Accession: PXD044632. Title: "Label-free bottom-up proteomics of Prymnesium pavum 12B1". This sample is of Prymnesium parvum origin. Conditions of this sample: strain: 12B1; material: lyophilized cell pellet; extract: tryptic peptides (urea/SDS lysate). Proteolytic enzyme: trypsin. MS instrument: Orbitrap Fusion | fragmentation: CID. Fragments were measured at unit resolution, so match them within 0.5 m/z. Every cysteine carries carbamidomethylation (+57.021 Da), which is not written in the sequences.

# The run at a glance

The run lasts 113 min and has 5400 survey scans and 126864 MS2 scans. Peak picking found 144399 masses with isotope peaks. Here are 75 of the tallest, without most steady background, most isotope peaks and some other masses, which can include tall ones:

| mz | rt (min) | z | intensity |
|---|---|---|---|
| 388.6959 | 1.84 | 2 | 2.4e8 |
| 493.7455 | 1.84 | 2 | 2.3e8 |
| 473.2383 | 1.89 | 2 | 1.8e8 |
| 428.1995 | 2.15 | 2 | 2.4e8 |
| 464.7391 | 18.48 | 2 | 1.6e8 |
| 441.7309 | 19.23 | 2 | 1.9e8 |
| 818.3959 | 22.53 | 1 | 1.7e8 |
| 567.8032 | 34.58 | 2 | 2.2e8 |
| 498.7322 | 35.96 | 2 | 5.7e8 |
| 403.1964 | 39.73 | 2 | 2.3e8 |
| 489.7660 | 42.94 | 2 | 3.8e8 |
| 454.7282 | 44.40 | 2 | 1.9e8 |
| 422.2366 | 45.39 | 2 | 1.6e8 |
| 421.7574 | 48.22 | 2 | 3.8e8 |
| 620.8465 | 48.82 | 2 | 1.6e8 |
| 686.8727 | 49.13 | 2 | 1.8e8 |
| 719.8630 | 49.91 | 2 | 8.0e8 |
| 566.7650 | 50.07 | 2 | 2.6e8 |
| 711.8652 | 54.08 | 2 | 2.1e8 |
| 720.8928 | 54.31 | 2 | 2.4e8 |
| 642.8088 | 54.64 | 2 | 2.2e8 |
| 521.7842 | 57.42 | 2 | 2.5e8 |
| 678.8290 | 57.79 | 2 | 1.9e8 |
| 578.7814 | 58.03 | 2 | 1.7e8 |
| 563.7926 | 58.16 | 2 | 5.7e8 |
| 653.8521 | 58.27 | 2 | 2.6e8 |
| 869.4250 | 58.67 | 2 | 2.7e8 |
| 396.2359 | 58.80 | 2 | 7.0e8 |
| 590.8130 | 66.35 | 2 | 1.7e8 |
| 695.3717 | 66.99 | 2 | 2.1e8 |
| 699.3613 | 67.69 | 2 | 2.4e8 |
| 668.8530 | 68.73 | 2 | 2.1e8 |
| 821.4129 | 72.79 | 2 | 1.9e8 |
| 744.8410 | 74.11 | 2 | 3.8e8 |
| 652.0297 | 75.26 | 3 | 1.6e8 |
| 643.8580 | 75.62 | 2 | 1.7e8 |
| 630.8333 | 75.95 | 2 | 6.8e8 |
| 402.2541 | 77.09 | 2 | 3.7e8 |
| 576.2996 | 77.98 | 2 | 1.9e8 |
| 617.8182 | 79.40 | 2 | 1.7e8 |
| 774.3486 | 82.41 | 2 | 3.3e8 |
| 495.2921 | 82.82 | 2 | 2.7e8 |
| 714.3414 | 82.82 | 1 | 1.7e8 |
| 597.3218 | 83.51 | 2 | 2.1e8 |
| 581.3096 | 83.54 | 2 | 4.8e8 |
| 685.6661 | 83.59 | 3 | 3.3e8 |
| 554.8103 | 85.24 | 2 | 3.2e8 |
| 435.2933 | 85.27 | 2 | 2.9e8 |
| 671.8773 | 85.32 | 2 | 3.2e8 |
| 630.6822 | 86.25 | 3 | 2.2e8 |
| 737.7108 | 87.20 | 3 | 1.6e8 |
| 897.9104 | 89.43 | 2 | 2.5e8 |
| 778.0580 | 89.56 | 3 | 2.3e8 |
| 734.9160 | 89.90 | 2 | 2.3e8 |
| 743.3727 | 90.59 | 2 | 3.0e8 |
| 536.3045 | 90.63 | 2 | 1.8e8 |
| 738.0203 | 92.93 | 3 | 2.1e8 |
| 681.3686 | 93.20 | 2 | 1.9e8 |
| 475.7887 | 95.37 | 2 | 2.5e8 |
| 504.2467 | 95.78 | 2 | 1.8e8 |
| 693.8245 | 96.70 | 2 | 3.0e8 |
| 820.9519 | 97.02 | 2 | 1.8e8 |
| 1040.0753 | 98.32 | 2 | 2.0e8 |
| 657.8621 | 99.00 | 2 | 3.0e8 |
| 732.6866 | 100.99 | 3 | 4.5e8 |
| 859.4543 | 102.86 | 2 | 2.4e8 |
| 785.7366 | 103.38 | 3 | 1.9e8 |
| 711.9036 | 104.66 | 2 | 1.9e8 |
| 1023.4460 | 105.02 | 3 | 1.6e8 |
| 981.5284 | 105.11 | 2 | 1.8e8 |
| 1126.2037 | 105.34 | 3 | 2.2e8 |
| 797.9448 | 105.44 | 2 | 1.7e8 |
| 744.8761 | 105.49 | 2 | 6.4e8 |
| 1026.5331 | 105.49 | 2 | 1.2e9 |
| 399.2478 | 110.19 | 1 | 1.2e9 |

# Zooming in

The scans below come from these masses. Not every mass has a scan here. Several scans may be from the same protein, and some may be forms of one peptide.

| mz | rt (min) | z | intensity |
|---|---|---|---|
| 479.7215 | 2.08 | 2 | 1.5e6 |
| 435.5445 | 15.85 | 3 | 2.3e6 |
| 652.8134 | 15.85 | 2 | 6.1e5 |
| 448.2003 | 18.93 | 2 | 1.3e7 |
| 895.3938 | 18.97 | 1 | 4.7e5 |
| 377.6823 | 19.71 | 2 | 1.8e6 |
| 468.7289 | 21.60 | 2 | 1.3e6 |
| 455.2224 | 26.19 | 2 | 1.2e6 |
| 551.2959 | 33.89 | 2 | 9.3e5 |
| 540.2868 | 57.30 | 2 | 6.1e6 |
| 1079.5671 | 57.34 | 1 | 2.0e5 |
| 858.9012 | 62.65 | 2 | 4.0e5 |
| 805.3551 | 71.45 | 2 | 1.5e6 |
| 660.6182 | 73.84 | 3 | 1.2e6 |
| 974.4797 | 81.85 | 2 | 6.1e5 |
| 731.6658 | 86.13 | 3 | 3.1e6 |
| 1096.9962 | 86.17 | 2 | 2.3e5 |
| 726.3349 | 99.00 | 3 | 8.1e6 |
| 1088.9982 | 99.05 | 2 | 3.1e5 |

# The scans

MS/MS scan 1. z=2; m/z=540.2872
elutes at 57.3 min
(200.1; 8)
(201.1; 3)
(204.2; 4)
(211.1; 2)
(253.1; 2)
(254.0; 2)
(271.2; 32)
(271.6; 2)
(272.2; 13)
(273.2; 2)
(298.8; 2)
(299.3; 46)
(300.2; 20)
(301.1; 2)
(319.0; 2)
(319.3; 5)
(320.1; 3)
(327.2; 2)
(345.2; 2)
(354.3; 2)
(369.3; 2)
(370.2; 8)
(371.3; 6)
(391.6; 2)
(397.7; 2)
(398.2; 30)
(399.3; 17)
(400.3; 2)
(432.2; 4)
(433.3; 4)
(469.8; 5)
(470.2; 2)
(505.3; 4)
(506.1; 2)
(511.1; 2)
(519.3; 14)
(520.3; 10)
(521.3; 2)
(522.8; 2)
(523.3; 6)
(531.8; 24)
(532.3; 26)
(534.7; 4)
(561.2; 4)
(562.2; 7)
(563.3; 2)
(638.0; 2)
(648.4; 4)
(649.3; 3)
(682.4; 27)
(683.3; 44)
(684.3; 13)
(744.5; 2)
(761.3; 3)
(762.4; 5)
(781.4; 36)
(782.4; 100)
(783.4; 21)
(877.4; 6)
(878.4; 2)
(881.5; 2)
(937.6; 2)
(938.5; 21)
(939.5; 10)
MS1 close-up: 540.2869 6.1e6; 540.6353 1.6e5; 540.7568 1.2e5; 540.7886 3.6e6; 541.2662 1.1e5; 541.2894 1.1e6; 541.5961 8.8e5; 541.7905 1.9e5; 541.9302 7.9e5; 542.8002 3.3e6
Putative peptide: AAGVVYSLDGK - very strong, 99%
Interpreted peaks:
mz,ion
204.2,y2 +GK
319.3,y3 +D
432.2,y4 +L
519.3,y5 +S
682.4,y6 +Y
781.4,y7 +V
937.6,y9 +GV
200.1,b3 +AAG
299.3,b4 +V
398.2,b5 +V
561.2,b6 +Y
648.4,b7 +S
744.5,b8-NH3
271.2,a4
370.2,a5
532.3,p-NH3²⁺

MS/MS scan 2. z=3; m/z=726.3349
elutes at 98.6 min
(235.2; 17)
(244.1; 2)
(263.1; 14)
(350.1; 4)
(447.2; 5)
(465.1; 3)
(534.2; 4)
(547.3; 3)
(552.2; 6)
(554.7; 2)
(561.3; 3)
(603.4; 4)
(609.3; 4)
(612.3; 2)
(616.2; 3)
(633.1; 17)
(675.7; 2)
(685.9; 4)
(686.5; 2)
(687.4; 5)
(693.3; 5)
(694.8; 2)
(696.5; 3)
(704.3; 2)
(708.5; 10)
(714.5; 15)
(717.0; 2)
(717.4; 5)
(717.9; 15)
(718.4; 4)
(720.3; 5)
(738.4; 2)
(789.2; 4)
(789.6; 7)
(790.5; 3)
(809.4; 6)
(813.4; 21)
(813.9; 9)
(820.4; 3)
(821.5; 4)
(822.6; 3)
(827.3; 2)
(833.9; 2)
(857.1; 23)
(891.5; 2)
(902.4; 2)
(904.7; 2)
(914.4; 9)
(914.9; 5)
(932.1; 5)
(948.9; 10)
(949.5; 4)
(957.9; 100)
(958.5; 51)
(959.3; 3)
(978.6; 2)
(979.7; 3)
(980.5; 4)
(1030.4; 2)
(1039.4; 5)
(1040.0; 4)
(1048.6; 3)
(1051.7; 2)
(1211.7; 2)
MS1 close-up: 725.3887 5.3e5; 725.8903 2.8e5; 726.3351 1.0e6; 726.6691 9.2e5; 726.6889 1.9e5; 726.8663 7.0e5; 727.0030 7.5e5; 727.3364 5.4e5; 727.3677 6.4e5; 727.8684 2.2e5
Putative peptide: VYSDSPPGEHGFDPMGFIPK - very strong, 99%
Interpreted peaks:
mz,ion
244.1,y2 +PK
561.3,y5 +GFI
789.6,y7 +PM
813.4,y15²⁺
857.1,y16²⁺ +S
957.9,y18²⁺ +SD
1039.4,y19²⁺ +Y
263.1,b2 +VY
350.1,b3 +S
465.1,b4 +D
552.2,b5 +S
694.8,b13²⁺
948.9,y18-H2O²⁺
633.1,y18-H2O³⁺
447.2,b4-H2O
534.2,b5-H2O
235.2,a2
914.4,y17²⁺ or b9-H2O
790.5,y7 M+1

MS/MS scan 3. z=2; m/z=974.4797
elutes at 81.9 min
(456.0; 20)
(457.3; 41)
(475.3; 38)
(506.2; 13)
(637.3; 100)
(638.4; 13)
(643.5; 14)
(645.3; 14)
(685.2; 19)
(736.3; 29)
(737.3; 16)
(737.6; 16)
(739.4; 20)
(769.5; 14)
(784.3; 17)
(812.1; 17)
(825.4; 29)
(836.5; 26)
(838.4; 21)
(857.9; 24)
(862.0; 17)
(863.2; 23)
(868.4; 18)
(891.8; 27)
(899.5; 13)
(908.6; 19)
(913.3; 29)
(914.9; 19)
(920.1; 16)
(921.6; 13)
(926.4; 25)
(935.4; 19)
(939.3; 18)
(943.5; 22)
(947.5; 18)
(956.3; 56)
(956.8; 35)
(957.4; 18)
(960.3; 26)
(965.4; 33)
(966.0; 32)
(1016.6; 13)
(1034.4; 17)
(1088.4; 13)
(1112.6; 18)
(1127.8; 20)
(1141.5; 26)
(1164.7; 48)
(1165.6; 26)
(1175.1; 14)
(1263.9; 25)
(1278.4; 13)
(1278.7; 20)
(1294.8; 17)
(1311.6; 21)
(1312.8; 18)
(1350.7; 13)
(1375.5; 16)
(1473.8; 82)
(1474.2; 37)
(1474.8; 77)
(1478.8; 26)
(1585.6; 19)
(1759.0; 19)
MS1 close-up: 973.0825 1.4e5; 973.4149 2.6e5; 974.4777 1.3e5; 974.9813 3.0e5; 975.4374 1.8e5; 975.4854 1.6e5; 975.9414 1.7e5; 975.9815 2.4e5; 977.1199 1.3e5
Putative peptide: AACTAPLVTQQAVFADER - strong, 90%
Interpreted peaks:
mz,ion
637.3,y5
736.3,y6 +V
935.4,y8 +QA
1164.7,y10 +TQ
1263.9,y11 +V
1473.8,y13 +PL
737.6,y13²⁺
939.3,y17²⁺
475.3,b5
685.2,b7 +PL
784.3,b8 +V
1141.5,b11 +TQQ
1311.6,b13 +AV
457.3,b5-H2O
1294.8,b13-NH3
965.4,p-H2O²⁺
638.4,y5 M+1
737.3,y6 M+1
1165.6,y10 M+1

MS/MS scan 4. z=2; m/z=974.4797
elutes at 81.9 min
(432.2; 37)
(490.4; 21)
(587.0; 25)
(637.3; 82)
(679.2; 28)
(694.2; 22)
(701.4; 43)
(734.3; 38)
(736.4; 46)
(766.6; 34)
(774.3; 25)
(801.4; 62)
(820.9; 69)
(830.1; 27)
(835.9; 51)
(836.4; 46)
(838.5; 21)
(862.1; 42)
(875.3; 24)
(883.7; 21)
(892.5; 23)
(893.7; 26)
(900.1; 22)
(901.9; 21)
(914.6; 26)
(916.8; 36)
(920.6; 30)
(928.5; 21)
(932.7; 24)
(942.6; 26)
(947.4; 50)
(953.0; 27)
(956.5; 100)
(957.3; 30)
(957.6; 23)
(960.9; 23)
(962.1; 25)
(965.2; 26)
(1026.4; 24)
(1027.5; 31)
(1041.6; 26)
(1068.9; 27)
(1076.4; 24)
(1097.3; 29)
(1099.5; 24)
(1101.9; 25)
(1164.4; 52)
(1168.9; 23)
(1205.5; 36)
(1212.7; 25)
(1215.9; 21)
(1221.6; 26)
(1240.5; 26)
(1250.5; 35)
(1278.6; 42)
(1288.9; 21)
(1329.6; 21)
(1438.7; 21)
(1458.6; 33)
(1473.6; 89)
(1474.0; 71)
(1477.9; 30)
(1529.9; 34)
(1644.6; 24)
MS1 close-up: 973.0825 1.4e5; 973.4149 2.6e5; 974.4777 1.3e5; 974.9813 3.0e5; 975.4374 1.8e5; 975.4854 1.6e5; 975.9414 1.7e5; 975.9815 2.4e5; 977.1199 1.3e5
The same precursor as scan 3 and at about the same time. Shared peaks include that scan's y5, y6, y10 and y13.
Putative peptide: AACTAPLVTQQAVFADER - strong, 90%
Interpreted peaks:
mz,ion
490.4,y4
637.3,y5 +F
736.4,y6 +V
1164.4,y10
1473.6,y13 +PLV
1212.7,b12
1458.6,b14 +VF
1529.9,b15 +A
1644.6,b16 +D

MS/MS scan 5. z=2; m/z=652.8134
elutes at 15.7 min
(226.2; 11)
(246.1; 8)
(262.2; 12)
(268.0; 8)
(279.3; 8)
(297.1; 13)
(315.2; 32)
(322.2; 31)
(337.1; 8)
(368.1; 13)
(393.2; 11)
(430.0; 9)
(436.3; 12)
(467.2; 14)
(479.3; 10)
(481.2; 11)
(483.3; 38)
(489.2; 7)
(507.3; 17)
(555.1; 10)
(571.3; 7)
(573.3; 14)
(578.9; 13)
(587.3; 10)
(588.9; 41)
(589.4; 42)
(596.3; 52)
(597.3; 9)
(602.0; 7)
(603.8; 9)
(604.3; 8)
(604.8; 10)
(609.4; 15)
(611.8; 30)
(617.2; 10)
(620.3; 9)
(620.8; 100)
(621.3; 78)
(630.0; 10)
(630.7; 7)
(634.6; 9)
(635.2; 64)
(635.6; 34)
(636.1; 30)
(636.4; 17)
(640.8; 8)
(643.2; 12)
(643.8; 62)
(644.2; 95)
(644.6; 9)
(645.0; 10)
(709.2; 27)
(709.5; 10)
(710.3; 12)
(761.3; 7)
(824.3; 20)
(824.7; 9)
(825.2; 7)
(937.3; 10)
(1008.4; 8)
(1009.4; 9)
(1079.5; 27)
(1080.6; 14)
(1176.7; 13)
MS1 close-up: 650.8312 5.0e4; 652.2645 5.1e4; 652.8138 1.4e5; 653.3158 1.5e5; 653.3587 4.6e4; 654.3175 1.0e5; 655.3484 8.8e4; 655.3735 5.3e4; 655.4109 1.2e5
Putative peptide: KPAALDGSM(+15.99)AGDR - very strong, 99%
Interpreted peaks:
mz,ion
709.2,y7
824.3,y8 +D
937.3,y9 +L
1008.4,y10 +A
1079.5,y11 +A
1176.7,y12 +P
588.9,y12²⁺
226.2,b2 +KP
297.1,b3 +A
368.1,b4 +A
481.2,b5 +L
596.3,b6 +D
279.3,b3-H2O
635.2,b7-H2O or y6-NH3
644.2,p-H2O²⁺
597.3,b6 M+1
1080.6,y11 M+1

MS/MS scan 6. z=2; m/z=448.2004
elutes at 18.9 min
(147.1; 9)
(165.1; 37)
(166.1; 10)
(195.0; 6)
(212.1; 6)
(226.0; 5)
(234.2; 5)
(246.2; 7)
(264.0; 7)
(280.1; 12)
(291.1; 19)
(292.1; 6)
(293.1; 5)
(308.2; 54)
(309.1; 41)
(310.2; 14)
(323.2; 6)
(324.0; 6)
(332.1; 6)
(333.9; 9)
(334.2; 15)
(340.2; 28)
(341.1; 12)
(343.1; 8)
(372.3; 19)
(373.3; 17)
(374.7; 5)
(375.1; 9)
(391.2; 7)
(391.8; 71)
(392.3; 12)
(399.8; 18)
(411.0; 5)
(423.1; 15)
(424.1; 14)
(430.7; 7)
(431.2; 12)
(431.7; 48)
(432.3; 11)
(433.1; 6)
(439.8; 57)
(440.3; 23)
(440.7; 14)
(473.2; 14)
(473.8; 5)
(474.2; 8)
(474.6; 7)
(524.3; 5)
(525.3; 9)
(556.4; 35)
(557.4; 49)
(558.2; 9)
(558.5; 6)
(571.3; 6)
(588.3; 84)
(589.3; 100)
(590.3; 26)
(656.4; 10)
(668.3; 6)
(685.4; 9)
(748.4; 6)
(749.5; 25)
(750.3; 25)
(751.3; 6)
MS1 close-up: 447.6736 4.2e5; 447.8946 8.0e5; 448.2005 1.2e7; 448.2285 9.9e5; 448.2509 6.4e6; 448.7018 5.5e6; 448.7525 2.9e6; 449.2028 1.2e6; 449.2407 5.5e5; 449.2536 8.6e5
Putative peptide: FCDTPQK - very strong, 98%
Interpreted peaks:
mz,ion
147.1,y1 +K
372.3,y3 +PQ
473.2,y4 +T
588.3,y5 +D
748.4,y6 +C
374.7,y6²⁺
308.2,b2 +FC
423.1,b3 +D
524.3,b4 +T
749.5,b6 +PQ
571.3,y5-NH3
280.1,a2

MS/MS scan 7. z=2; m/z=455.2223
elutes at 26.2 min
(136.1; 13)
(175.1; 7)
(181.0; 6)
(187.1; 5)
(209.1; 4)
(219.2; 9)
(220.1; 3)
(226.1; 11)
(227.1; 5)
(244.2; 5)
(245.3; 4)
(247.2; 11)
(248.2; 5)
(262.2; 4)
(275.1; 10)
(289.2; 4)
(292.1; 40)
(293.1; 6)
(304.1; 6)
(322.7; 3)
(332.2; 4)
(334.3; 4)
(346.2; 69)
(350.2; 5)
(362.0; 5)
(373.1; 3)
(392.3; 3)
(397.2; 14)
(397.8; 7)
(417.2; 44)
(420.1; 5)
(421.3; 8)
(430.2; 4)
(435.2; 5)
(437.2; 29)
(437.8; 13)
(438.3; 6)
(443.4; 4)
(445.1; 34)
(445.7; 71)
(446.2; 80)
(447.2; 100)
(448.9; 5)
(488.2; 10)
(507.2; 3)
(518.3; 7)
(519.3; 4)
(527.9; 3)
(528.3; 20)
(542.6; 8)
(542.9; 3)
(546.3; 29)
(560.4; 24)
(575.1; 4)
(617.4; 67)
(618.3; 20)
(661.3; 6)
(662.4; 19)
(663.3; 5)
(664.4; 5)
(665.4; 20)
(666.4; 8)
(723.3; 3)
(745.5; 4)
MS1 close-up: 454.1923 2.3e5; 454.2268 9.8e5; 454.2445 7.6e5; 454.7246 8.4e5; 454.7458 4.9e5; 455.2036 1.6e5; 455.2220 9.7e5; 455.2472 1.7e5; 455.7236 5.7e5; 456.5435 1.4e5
Putative peptide: EGYITGNR - very strong, 99%
Interpreted peaks:
mz,ion
175.1,y1 +R
289.2,y2 +N
346.2,y3 +G
447.2,y4 +T
560.4,y5 +I
723.3,y6 +Y
187.1,b2 +EG
350.2,b3 +Y
430.2,y4-NH3
332.2,b3-H2O
445.1,b4-H2O
546.3,b5-H2O
446.2,p-H2O²⁺
136.1,Y immonium

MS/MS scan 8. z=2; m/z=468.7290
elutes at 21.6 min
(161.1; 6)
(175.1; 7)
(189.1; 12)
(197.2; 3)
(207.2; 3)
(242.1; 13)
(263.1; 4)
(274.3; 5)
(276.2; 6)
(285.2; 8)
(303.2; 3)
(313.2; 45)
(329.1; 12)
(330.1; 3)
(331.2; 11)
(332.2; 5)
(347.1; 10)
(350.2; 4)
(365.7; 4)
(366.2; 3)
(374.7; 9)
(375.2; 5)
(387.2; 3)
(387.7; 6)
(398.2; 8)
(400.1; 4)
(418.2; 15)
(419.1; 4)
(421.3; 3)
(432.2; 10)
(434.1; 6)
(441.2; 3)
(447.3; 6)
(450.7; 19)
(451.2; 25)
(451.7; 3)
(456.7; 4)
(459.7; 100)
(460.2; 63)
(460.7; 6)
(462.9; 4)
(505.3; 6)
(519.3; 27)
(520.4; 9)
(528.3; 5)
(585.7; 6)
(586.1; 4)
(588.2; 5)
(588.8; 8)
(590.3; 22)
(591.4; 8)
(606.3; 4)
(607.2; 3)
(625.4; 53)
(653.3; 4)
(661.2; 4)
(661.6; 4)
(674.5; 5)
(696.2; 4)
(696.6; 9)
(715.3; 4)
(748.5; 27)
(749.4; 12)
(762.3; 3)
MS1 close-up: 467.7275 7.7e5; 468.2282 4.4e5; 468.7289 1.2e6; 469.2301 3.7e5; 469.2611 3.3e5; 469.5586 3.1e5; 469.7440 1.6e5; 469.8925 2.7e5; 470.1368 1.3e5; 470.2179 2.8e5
Putative peptide: GMSAASTGVR - very strong, 99%
Interpreted peaks:
mz,ion
175.1,y1 +R
274.3,y2 +V
331.2,y3 +G
432.2,y4 +T
519.3,y5 +S
590.3,y6 +A
748.5,y8 +SA
374.7,y8²⁺
189.1,b2 +GM
276.2,b3 +S
347.1,b4 +A
418.2,b5 +A
505.3,b6 +S
606.3,b7 +T
762.3,b9 +GV
313.2,y3-H2O
329.1,b4-H2O
400.1,b5-H2O
588.2,b7-H2O
161.1,a2
459.7,p-H2O²⁺
419.1,b5 M+1
520.4,y5 M+1
591.4,y6 M+1
749.4,y8 M+1

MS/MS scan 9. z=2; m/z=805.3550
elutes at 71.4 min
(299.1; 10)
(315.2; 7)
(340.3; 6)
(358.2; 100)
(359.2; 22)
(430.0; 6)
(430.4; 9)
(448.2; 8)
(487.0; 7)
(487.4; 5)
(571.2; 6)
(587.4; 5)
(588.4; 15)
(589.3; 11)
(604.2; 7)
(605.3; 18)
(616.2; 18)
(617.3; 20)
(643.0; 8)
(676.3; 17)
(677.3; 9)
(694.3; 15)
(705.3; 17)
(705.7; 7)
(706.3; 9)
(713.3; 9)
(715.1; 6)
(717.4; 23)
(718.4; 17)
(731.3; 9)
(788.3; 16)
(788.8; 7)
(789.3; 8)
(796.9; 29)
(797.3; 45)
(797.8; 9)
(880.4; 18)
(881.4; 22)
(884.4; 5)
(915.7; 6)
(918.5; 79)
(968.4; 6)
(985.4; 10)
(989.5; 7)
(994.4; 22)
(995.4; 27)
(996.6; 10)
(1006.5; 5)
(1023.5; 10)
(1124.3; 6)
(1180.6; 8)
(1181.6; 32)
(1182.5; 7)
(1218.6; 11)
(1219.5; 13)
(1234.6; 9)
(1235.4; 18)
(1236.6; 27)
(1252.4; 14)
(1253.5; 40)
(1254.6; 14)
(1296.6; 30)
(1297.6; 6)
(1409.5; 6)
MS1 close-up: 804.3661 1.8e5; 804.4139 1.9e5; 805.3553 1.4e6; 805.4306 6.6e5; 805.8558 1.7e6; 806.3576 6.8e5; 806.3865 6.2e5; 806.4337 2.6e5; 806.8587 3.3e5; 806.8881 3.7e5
Putative peptide: SNLDWNYETEPGGK - very strong, 99%
Interpreted peaks:
mz,ion
358.2,y4
487.4,y5 +E
717.4,y7 +ET
880.4,y8 +Y
994.4,y9 +N
1180.6,y10 +W
705.3,y12²⁺ +LD
315.2,b3 +SNL
430.0,b4 +D
616.2,b5 +W
1252.4,b10
340.3,y4-H2O
571.2,y6-NH3
713.3,b6-NH3
1235.4,b10-NH3
588.4,y6 or a5
797.3,p-NH3²⁺
359.2,y4 M+1

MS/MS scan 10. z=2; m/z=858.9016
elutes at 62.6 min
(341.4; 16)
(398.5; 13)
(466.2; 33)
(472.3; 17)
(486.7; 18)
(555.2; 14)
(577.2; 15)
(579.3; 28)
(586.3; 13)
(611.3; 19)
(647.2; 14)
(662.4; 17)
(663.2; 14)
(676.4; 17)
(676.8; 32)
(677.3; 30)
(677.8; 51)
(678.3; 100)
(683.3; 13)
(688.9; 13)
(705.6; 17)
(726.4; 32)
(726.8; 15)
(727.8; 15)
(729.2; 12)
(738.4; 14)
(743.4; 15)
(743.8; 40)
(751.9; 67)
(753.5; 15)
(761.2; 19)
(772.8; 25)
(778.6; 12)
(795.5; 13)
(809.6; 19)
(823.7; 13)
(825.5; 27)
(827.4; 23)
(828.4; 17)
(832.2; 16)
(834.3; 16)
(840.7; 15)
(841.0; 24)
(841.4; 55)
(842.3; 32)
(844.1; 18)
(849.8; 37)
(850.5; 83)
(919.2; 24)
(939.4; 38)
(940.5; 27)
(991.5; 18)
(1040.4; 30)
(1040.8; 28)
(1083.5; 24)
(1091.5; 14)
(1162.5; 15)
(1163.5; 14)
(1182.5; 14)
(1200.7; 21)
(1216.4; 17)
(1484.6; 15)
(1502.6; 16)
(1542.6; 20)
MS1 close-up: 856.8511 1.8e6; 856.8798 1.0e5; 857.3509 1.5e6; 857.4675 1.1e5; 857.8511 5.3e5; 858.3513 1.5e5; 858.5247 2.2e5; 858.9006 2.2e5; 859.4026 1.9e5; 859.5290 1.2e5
Putative peptide: TLGGSTCTNVM(+15.99)LYQR - very strong, 99%
Interpreted peaks:
mz,ion
466.2,y3 +YQR
579.3,y4 +L
726.4,y5 +M(+15.99)
825.5,y6 +V
939.4,y7 +N
1040.4,y8 +T
1502.6,y13
751.9,y13²⁺
677.3,b7
991.5,b10 +TNV
1542.6,b14
849.8,p-H2O²⁺
940.5,y7 M+1

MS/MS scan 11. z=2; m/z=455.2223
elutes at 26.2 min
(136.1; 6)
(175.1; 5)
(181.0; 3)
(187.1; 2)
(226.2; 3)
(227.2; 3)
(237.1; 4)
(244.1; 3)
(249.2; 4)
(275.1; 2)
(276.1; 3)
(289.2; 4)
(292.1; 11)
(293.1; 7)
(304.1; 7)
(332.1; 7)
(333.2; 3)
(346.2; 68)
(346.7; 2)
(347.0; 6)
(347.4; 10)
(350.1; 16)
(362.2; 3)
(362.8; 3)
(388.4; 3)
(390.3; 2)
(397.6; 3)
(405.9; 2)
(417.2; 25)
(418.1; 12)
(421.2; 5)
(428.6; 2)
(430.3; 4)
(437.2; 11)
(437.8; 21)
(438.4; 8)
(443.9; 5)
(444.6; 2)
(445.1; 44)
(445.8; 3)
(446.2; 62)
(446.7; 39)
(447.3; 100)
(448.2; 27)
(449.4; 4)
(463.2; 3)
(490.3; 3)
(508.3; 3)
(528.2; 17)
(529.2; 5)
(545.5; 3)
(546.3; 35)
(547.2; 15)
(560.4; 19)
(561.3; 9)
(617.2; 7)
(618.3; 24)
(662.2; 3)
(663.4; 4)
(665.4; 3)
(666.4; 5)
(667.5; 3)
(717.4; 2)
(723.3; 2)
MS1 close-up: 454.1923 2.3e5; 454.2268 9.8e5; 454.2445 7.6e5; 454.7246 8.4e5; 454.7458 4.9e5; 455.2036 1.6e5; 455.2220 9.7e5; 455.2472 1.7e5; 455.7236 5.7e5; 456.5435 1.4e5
Same precursor as scan 7 and at about the same time. Shared peaks include scan 7's b2, b3, y1, y2, y3, y4 and y5.
Putative peptide: EGYITGNR - very strong, 99%
Interpreted peaks:
mz,ion
175.1,y1 +R
289.2,y2 +N
346.2,y3 +G
447.3,y4 +T
560.4,y5 +I
187.1,b2 +EG
350.1,b3 +Y
463.2,b4 +I
332.1,b3-H2O
445.1,b4-H2O
546.3,b5-H2O
717.4,b7-H2O
446.2,p-H2O²⁺
136.1,Y immonium
448.2,y4 M+1
547.2,b5-H2O M+1
561.3,y5 M+1

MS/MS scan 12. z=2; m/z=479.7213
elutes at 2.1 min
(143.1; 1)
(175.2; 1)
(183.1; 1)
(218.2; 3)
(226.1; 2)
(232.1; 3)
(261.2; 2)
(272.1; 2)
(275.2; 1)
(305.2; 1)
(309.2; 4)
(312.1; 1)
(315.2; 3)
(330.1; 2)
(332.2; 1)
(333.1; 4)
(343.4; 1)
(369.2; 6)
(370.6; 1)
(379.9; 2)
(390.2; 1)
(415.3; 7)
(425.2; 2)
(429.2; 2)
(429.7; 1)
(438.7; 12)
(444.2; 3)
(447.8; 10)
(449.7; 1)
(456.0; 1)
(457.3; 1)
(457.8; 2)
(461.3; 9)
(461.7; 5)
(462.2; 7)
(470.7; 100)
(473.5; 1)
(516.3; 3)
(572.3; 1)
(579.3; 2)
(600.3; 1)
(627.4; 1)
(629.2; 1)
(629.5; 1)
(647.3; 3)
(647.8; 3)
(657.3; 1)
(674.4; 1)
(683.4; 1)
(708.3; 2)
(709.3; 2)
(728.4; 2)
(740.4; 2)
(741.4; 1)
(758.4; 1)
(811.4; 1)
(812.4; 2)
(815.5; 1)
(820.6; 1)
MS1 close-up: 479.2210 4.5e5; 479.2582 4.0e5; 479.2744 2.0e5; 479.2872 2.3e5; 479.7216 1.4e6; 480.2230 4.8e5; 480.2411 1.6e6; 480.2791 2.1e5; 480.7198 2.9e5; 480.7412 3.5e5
Putative peptide: EAELM(+15.99)HGR - very strong, 99%
Interpreted peaks:
mz,ion
232.1,y2 +GR
369.2,y3 +H
516.3,y4 +M(+15.99)
315.2,y5²⁺ +L
740.4,y6-H2O
470.7,p-H2O²⁺
741.4,y6-H2O M+1

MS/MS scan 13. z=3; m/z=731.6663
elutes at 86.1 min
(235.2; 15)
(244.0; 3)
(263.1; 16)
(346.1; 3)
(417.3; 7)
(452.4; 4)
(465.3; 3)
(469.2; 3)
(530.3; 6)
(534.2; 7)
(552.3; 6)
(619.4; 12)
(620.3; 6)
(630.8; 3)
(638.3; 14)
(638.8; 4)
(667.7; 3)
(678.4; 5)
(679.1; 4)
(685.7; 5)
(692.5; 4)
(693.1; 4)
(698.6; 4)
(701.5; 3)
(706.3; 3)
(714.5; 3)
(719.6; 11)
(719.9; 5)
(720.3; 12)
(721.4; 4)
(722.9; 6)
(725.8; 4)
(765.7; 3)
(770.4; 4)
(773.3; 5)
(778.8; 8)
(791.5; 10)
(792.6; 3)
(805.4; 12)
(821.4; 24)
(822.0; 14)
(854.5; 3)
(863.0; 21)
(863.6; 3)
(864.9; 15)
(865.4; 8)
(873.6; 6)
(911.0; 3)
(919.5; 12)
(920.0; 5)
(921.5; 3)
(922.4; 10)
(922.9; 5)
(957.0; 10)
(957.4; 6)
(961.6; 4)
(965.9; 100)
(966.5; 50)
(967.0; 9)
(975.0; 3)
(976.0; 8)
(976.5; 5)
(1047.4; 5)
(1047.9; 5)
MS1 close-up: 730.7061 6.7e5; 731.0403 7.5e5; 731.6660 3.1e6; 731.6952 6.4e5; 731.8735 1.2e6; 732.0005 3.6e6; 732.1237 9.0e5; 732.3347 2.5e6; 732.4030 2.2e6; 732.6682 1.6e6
Relative to scan 2, the neutral mass is about 15.99 Da heavier. The peaks in common include that scan's b2, b4, b5 and y2. Shifted by that mass, divided by the ion's charge: scan 2's y7 to 805.4, y15²⁺ to 821.4, y16²⁺ to 864.9, y18²⁺ to 965.9.
Putative peptide: VYSDSPPGEHGFDPM(+15.99)GFIPK - very strong, 99%
Interpreted peaks:
mz,ion
244.0,y2 +PK
805.4,y7
821.4,y15²⁺
864.9,y16²⁺ +S
922.4,y17²⁺ +D
965.9,y18²⁺ +S
263.1,b2 +VY
465.3,b4 +SD
552.3,b5 +S
957.0,y18-H2O²⁺
235.2,a2

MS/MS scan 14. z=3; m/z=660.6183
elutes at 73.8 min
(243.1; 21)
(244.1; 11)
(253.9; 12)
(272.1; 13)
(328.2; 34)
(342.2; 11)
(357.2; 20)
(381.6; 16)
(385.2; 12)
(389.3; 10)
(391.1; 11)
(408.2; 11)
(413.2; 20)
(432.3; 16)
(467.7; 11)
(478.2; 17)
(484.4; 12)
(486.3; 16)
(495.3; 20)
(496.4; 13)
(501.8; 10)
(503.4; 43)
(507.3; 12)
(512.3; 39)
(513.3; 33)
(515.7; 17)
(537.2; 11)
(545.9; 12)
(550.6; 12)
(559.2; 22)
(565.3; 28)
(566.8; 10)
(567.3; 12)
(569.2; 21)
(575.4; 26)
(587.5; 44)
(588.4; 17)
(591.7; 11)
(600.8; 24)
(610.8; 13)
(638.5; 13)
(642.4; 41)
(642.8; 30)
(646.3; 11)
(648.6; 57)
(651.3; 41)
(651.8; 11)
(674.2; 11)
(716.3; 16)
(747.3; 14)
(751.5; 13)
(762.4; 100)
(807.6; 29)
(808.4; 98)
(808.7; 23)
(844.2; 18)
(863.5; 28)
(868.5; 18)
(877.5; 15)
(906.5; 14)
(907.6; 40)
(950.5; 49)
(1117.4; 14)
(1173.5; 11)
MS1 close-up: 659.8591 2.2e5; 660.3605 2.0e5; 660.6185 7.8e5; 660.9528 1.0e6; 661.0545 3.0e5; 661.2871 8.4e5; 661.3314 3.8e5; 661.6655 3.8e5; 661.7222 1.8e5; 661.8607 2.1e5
Putative peptide: QSHDFNDWSTPQEGFGK - strong, 90%
Interpreted peaks:
mz,ion
408.2,y4
537.2,y5 +E
762.4,y7 +PQ
863.5,y8 +T
432.3,y8²⁺
950.5,y9 +S
569.2,y10²⁺ +W
844.2,b7
515.7,b8²⁺ +W
1117.4,b9 +S
559.2,b9²⁺
600.8,b10-H2O²⁺

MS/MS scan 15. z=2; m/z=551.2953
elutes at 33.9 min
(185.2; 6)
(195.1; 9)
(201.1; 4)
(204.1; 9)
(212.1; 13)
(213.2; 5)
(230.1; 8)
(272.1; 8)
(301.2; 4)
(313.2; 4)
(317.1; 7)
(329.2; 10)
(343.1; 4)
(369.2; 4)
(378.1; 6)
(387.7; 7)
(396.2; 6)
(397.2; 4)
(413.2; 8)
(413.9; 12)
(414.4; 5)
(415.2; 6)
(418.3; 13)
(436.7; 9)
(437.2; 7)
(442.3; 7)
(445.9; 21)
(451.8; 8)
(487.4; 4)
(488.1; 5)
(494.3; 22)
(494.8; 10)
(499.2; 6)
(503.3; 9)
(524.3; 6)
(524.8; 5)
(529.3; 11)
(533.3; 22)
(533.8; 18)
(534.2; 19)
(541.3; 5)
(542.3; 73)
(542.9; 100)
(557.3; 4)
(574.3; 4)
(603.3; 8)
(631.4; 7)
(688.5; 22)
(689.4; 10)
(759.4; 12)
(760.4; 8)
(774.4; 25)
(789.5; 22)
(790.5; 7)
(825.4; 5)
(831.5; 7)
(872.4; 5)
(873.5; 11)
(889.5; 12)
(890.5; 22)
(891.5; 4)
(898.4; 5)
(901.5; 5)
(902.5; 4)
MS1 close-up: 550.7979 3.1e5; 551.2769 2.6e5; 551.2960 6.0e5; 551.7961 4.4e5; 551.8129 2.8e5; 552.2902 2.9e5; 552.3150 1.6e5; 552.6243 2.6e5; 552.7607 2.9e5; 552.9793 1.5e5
Putative peptide: NPTTGNVTLGK - very strong, 99%
Interpreted peaks:
mz,ion
204.1,y2 +GK
317.1,y3 +L
418.3,y4 +T
631.4,y6 +NV
688.5,y7 +G
789.5,y8 +T
890.5,y9 +T
445.9,y9²⁺
494.3,y10²⁺ +P
212.1,b2 +NP
313.2,b3 +T
898.4,b9
873.5,y9-NH3
195.1,b2-NH3
396.2,b4-H2O
542.3,p-H2O²⁺
689.4,y7 M+1
790.5,y8 M+1
891.5,y9 M+1

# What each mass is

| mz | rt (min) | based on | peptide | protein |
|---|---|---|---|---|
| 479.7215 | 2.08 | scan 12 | EAELM(+15.99)HGR | Uncharacterized protein (A0AB34IE70) |
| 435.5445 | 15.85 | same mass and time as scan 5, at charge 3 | KPAALDGSM(+15.99)AGDR | Uncharacterized protein (A0AB34IE70) |
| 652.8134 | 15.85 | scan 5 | KPAALDGSM(+15.99)AGDR | Uncharacterized protein (A0AB34IE70) |
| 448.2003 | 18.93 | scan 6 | FCDTPQK | Uncharacterized protein (A0AB34IE70) |
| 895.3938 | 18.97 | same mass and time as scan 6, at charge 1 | FCDTPQK | Uncharacterized protein (A0AB34IE70) |
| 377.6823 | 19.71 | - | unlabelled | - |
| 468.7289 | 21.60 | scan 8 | GMSAASTGVR | Rho-GAP domain-containing protein (A0AB34JM14) |
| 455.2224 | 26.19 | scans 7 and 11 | EGYITGNR | Rho-GAP domain-containing protein (A0AB34JM14) |
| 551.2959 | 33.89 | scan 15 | NPTTGNVTLGK | Uncharacterized protein (A0AB34J725) |
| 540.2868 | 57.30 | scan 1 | AAGVVYSLDGK | Glucose-methanol-choline oxidoreductase N-terminal domain-containing protein (A0AB34IGA6) |
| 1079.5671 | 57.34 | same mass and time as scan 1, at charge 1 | AAGVVYSLDGK | Glucose-methanol-choline oxidoreductase N-terminal domain-containing protein (A0AB34IGA6) |
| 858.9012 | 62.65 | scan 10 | TLGGSTCTNVM(+15.99)LYQR | Glucose-methanol-choline oxidoreductase N-terminal domain-containing protein (A0AB34IGA6) |
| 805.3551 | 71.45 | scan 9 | SNLDWNYETEPGGK | Glucose-methanol-choline oxidoreductase N-terminal domain-containing protein (A0AB34IGA6) |
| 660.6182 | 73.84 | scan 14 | QSHDFNDWSTPQEGFGK | Glucose-methanol-choline oxidoreductase N-terminal domain-containing protein (A0AB34IGA6) |
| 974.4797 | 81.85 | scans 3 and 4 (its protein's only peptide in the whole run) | AACTAPLVTQQAVFADER | RNA helicase (A0AB34JCK3) (rests on one peptide) |
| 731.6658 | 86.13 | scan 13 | VYSDSPPGEHGFDPM(+15.99)GFIPK | Uncharacterized protein (A0AB34IE70) |
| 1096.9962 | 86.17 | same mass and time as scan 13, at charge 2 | VYSDSPPGEHGFDPM(+15.99)GFIPK | Uncharacterized protein (A0AB34IE70) |
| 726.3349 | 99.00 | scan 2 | VYSDSPPGEHGFDPMGFIPK | Uncharacterized protein (A0AB34IE70) |
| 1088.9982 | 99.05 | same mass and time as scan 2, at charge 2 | VYSDSPPGEHGFDPMGFIPK | Uncharacterized protein (A0AB34IE70) |

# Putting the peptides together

- Scans 1, 9, 10 and 14: 4 peptides of Glucose-methanol-choline oxidoreductase N-terminal domain-containing protein (AB1Y20_016474, A0AB34IGA6). These scans cover residues 102-115, 127-141, 213-229 and 278-288 of its 621 residues.
- Scans 2, 5, 6, 12 and 13: 4 peptides of Uncharacterized protein (AB1Y20_013864, A0AB34IE70). These scans cover residues 50-62, 85-92 and 152-178 of its 214 residues.
- Scans 7, 8 and 11: 2 peptides of Rho-GAP domain-containing protein (AB1Y20_021421, A0AB34JM14). These scans cover residues 320-329 and 510-517 of its 550 residues.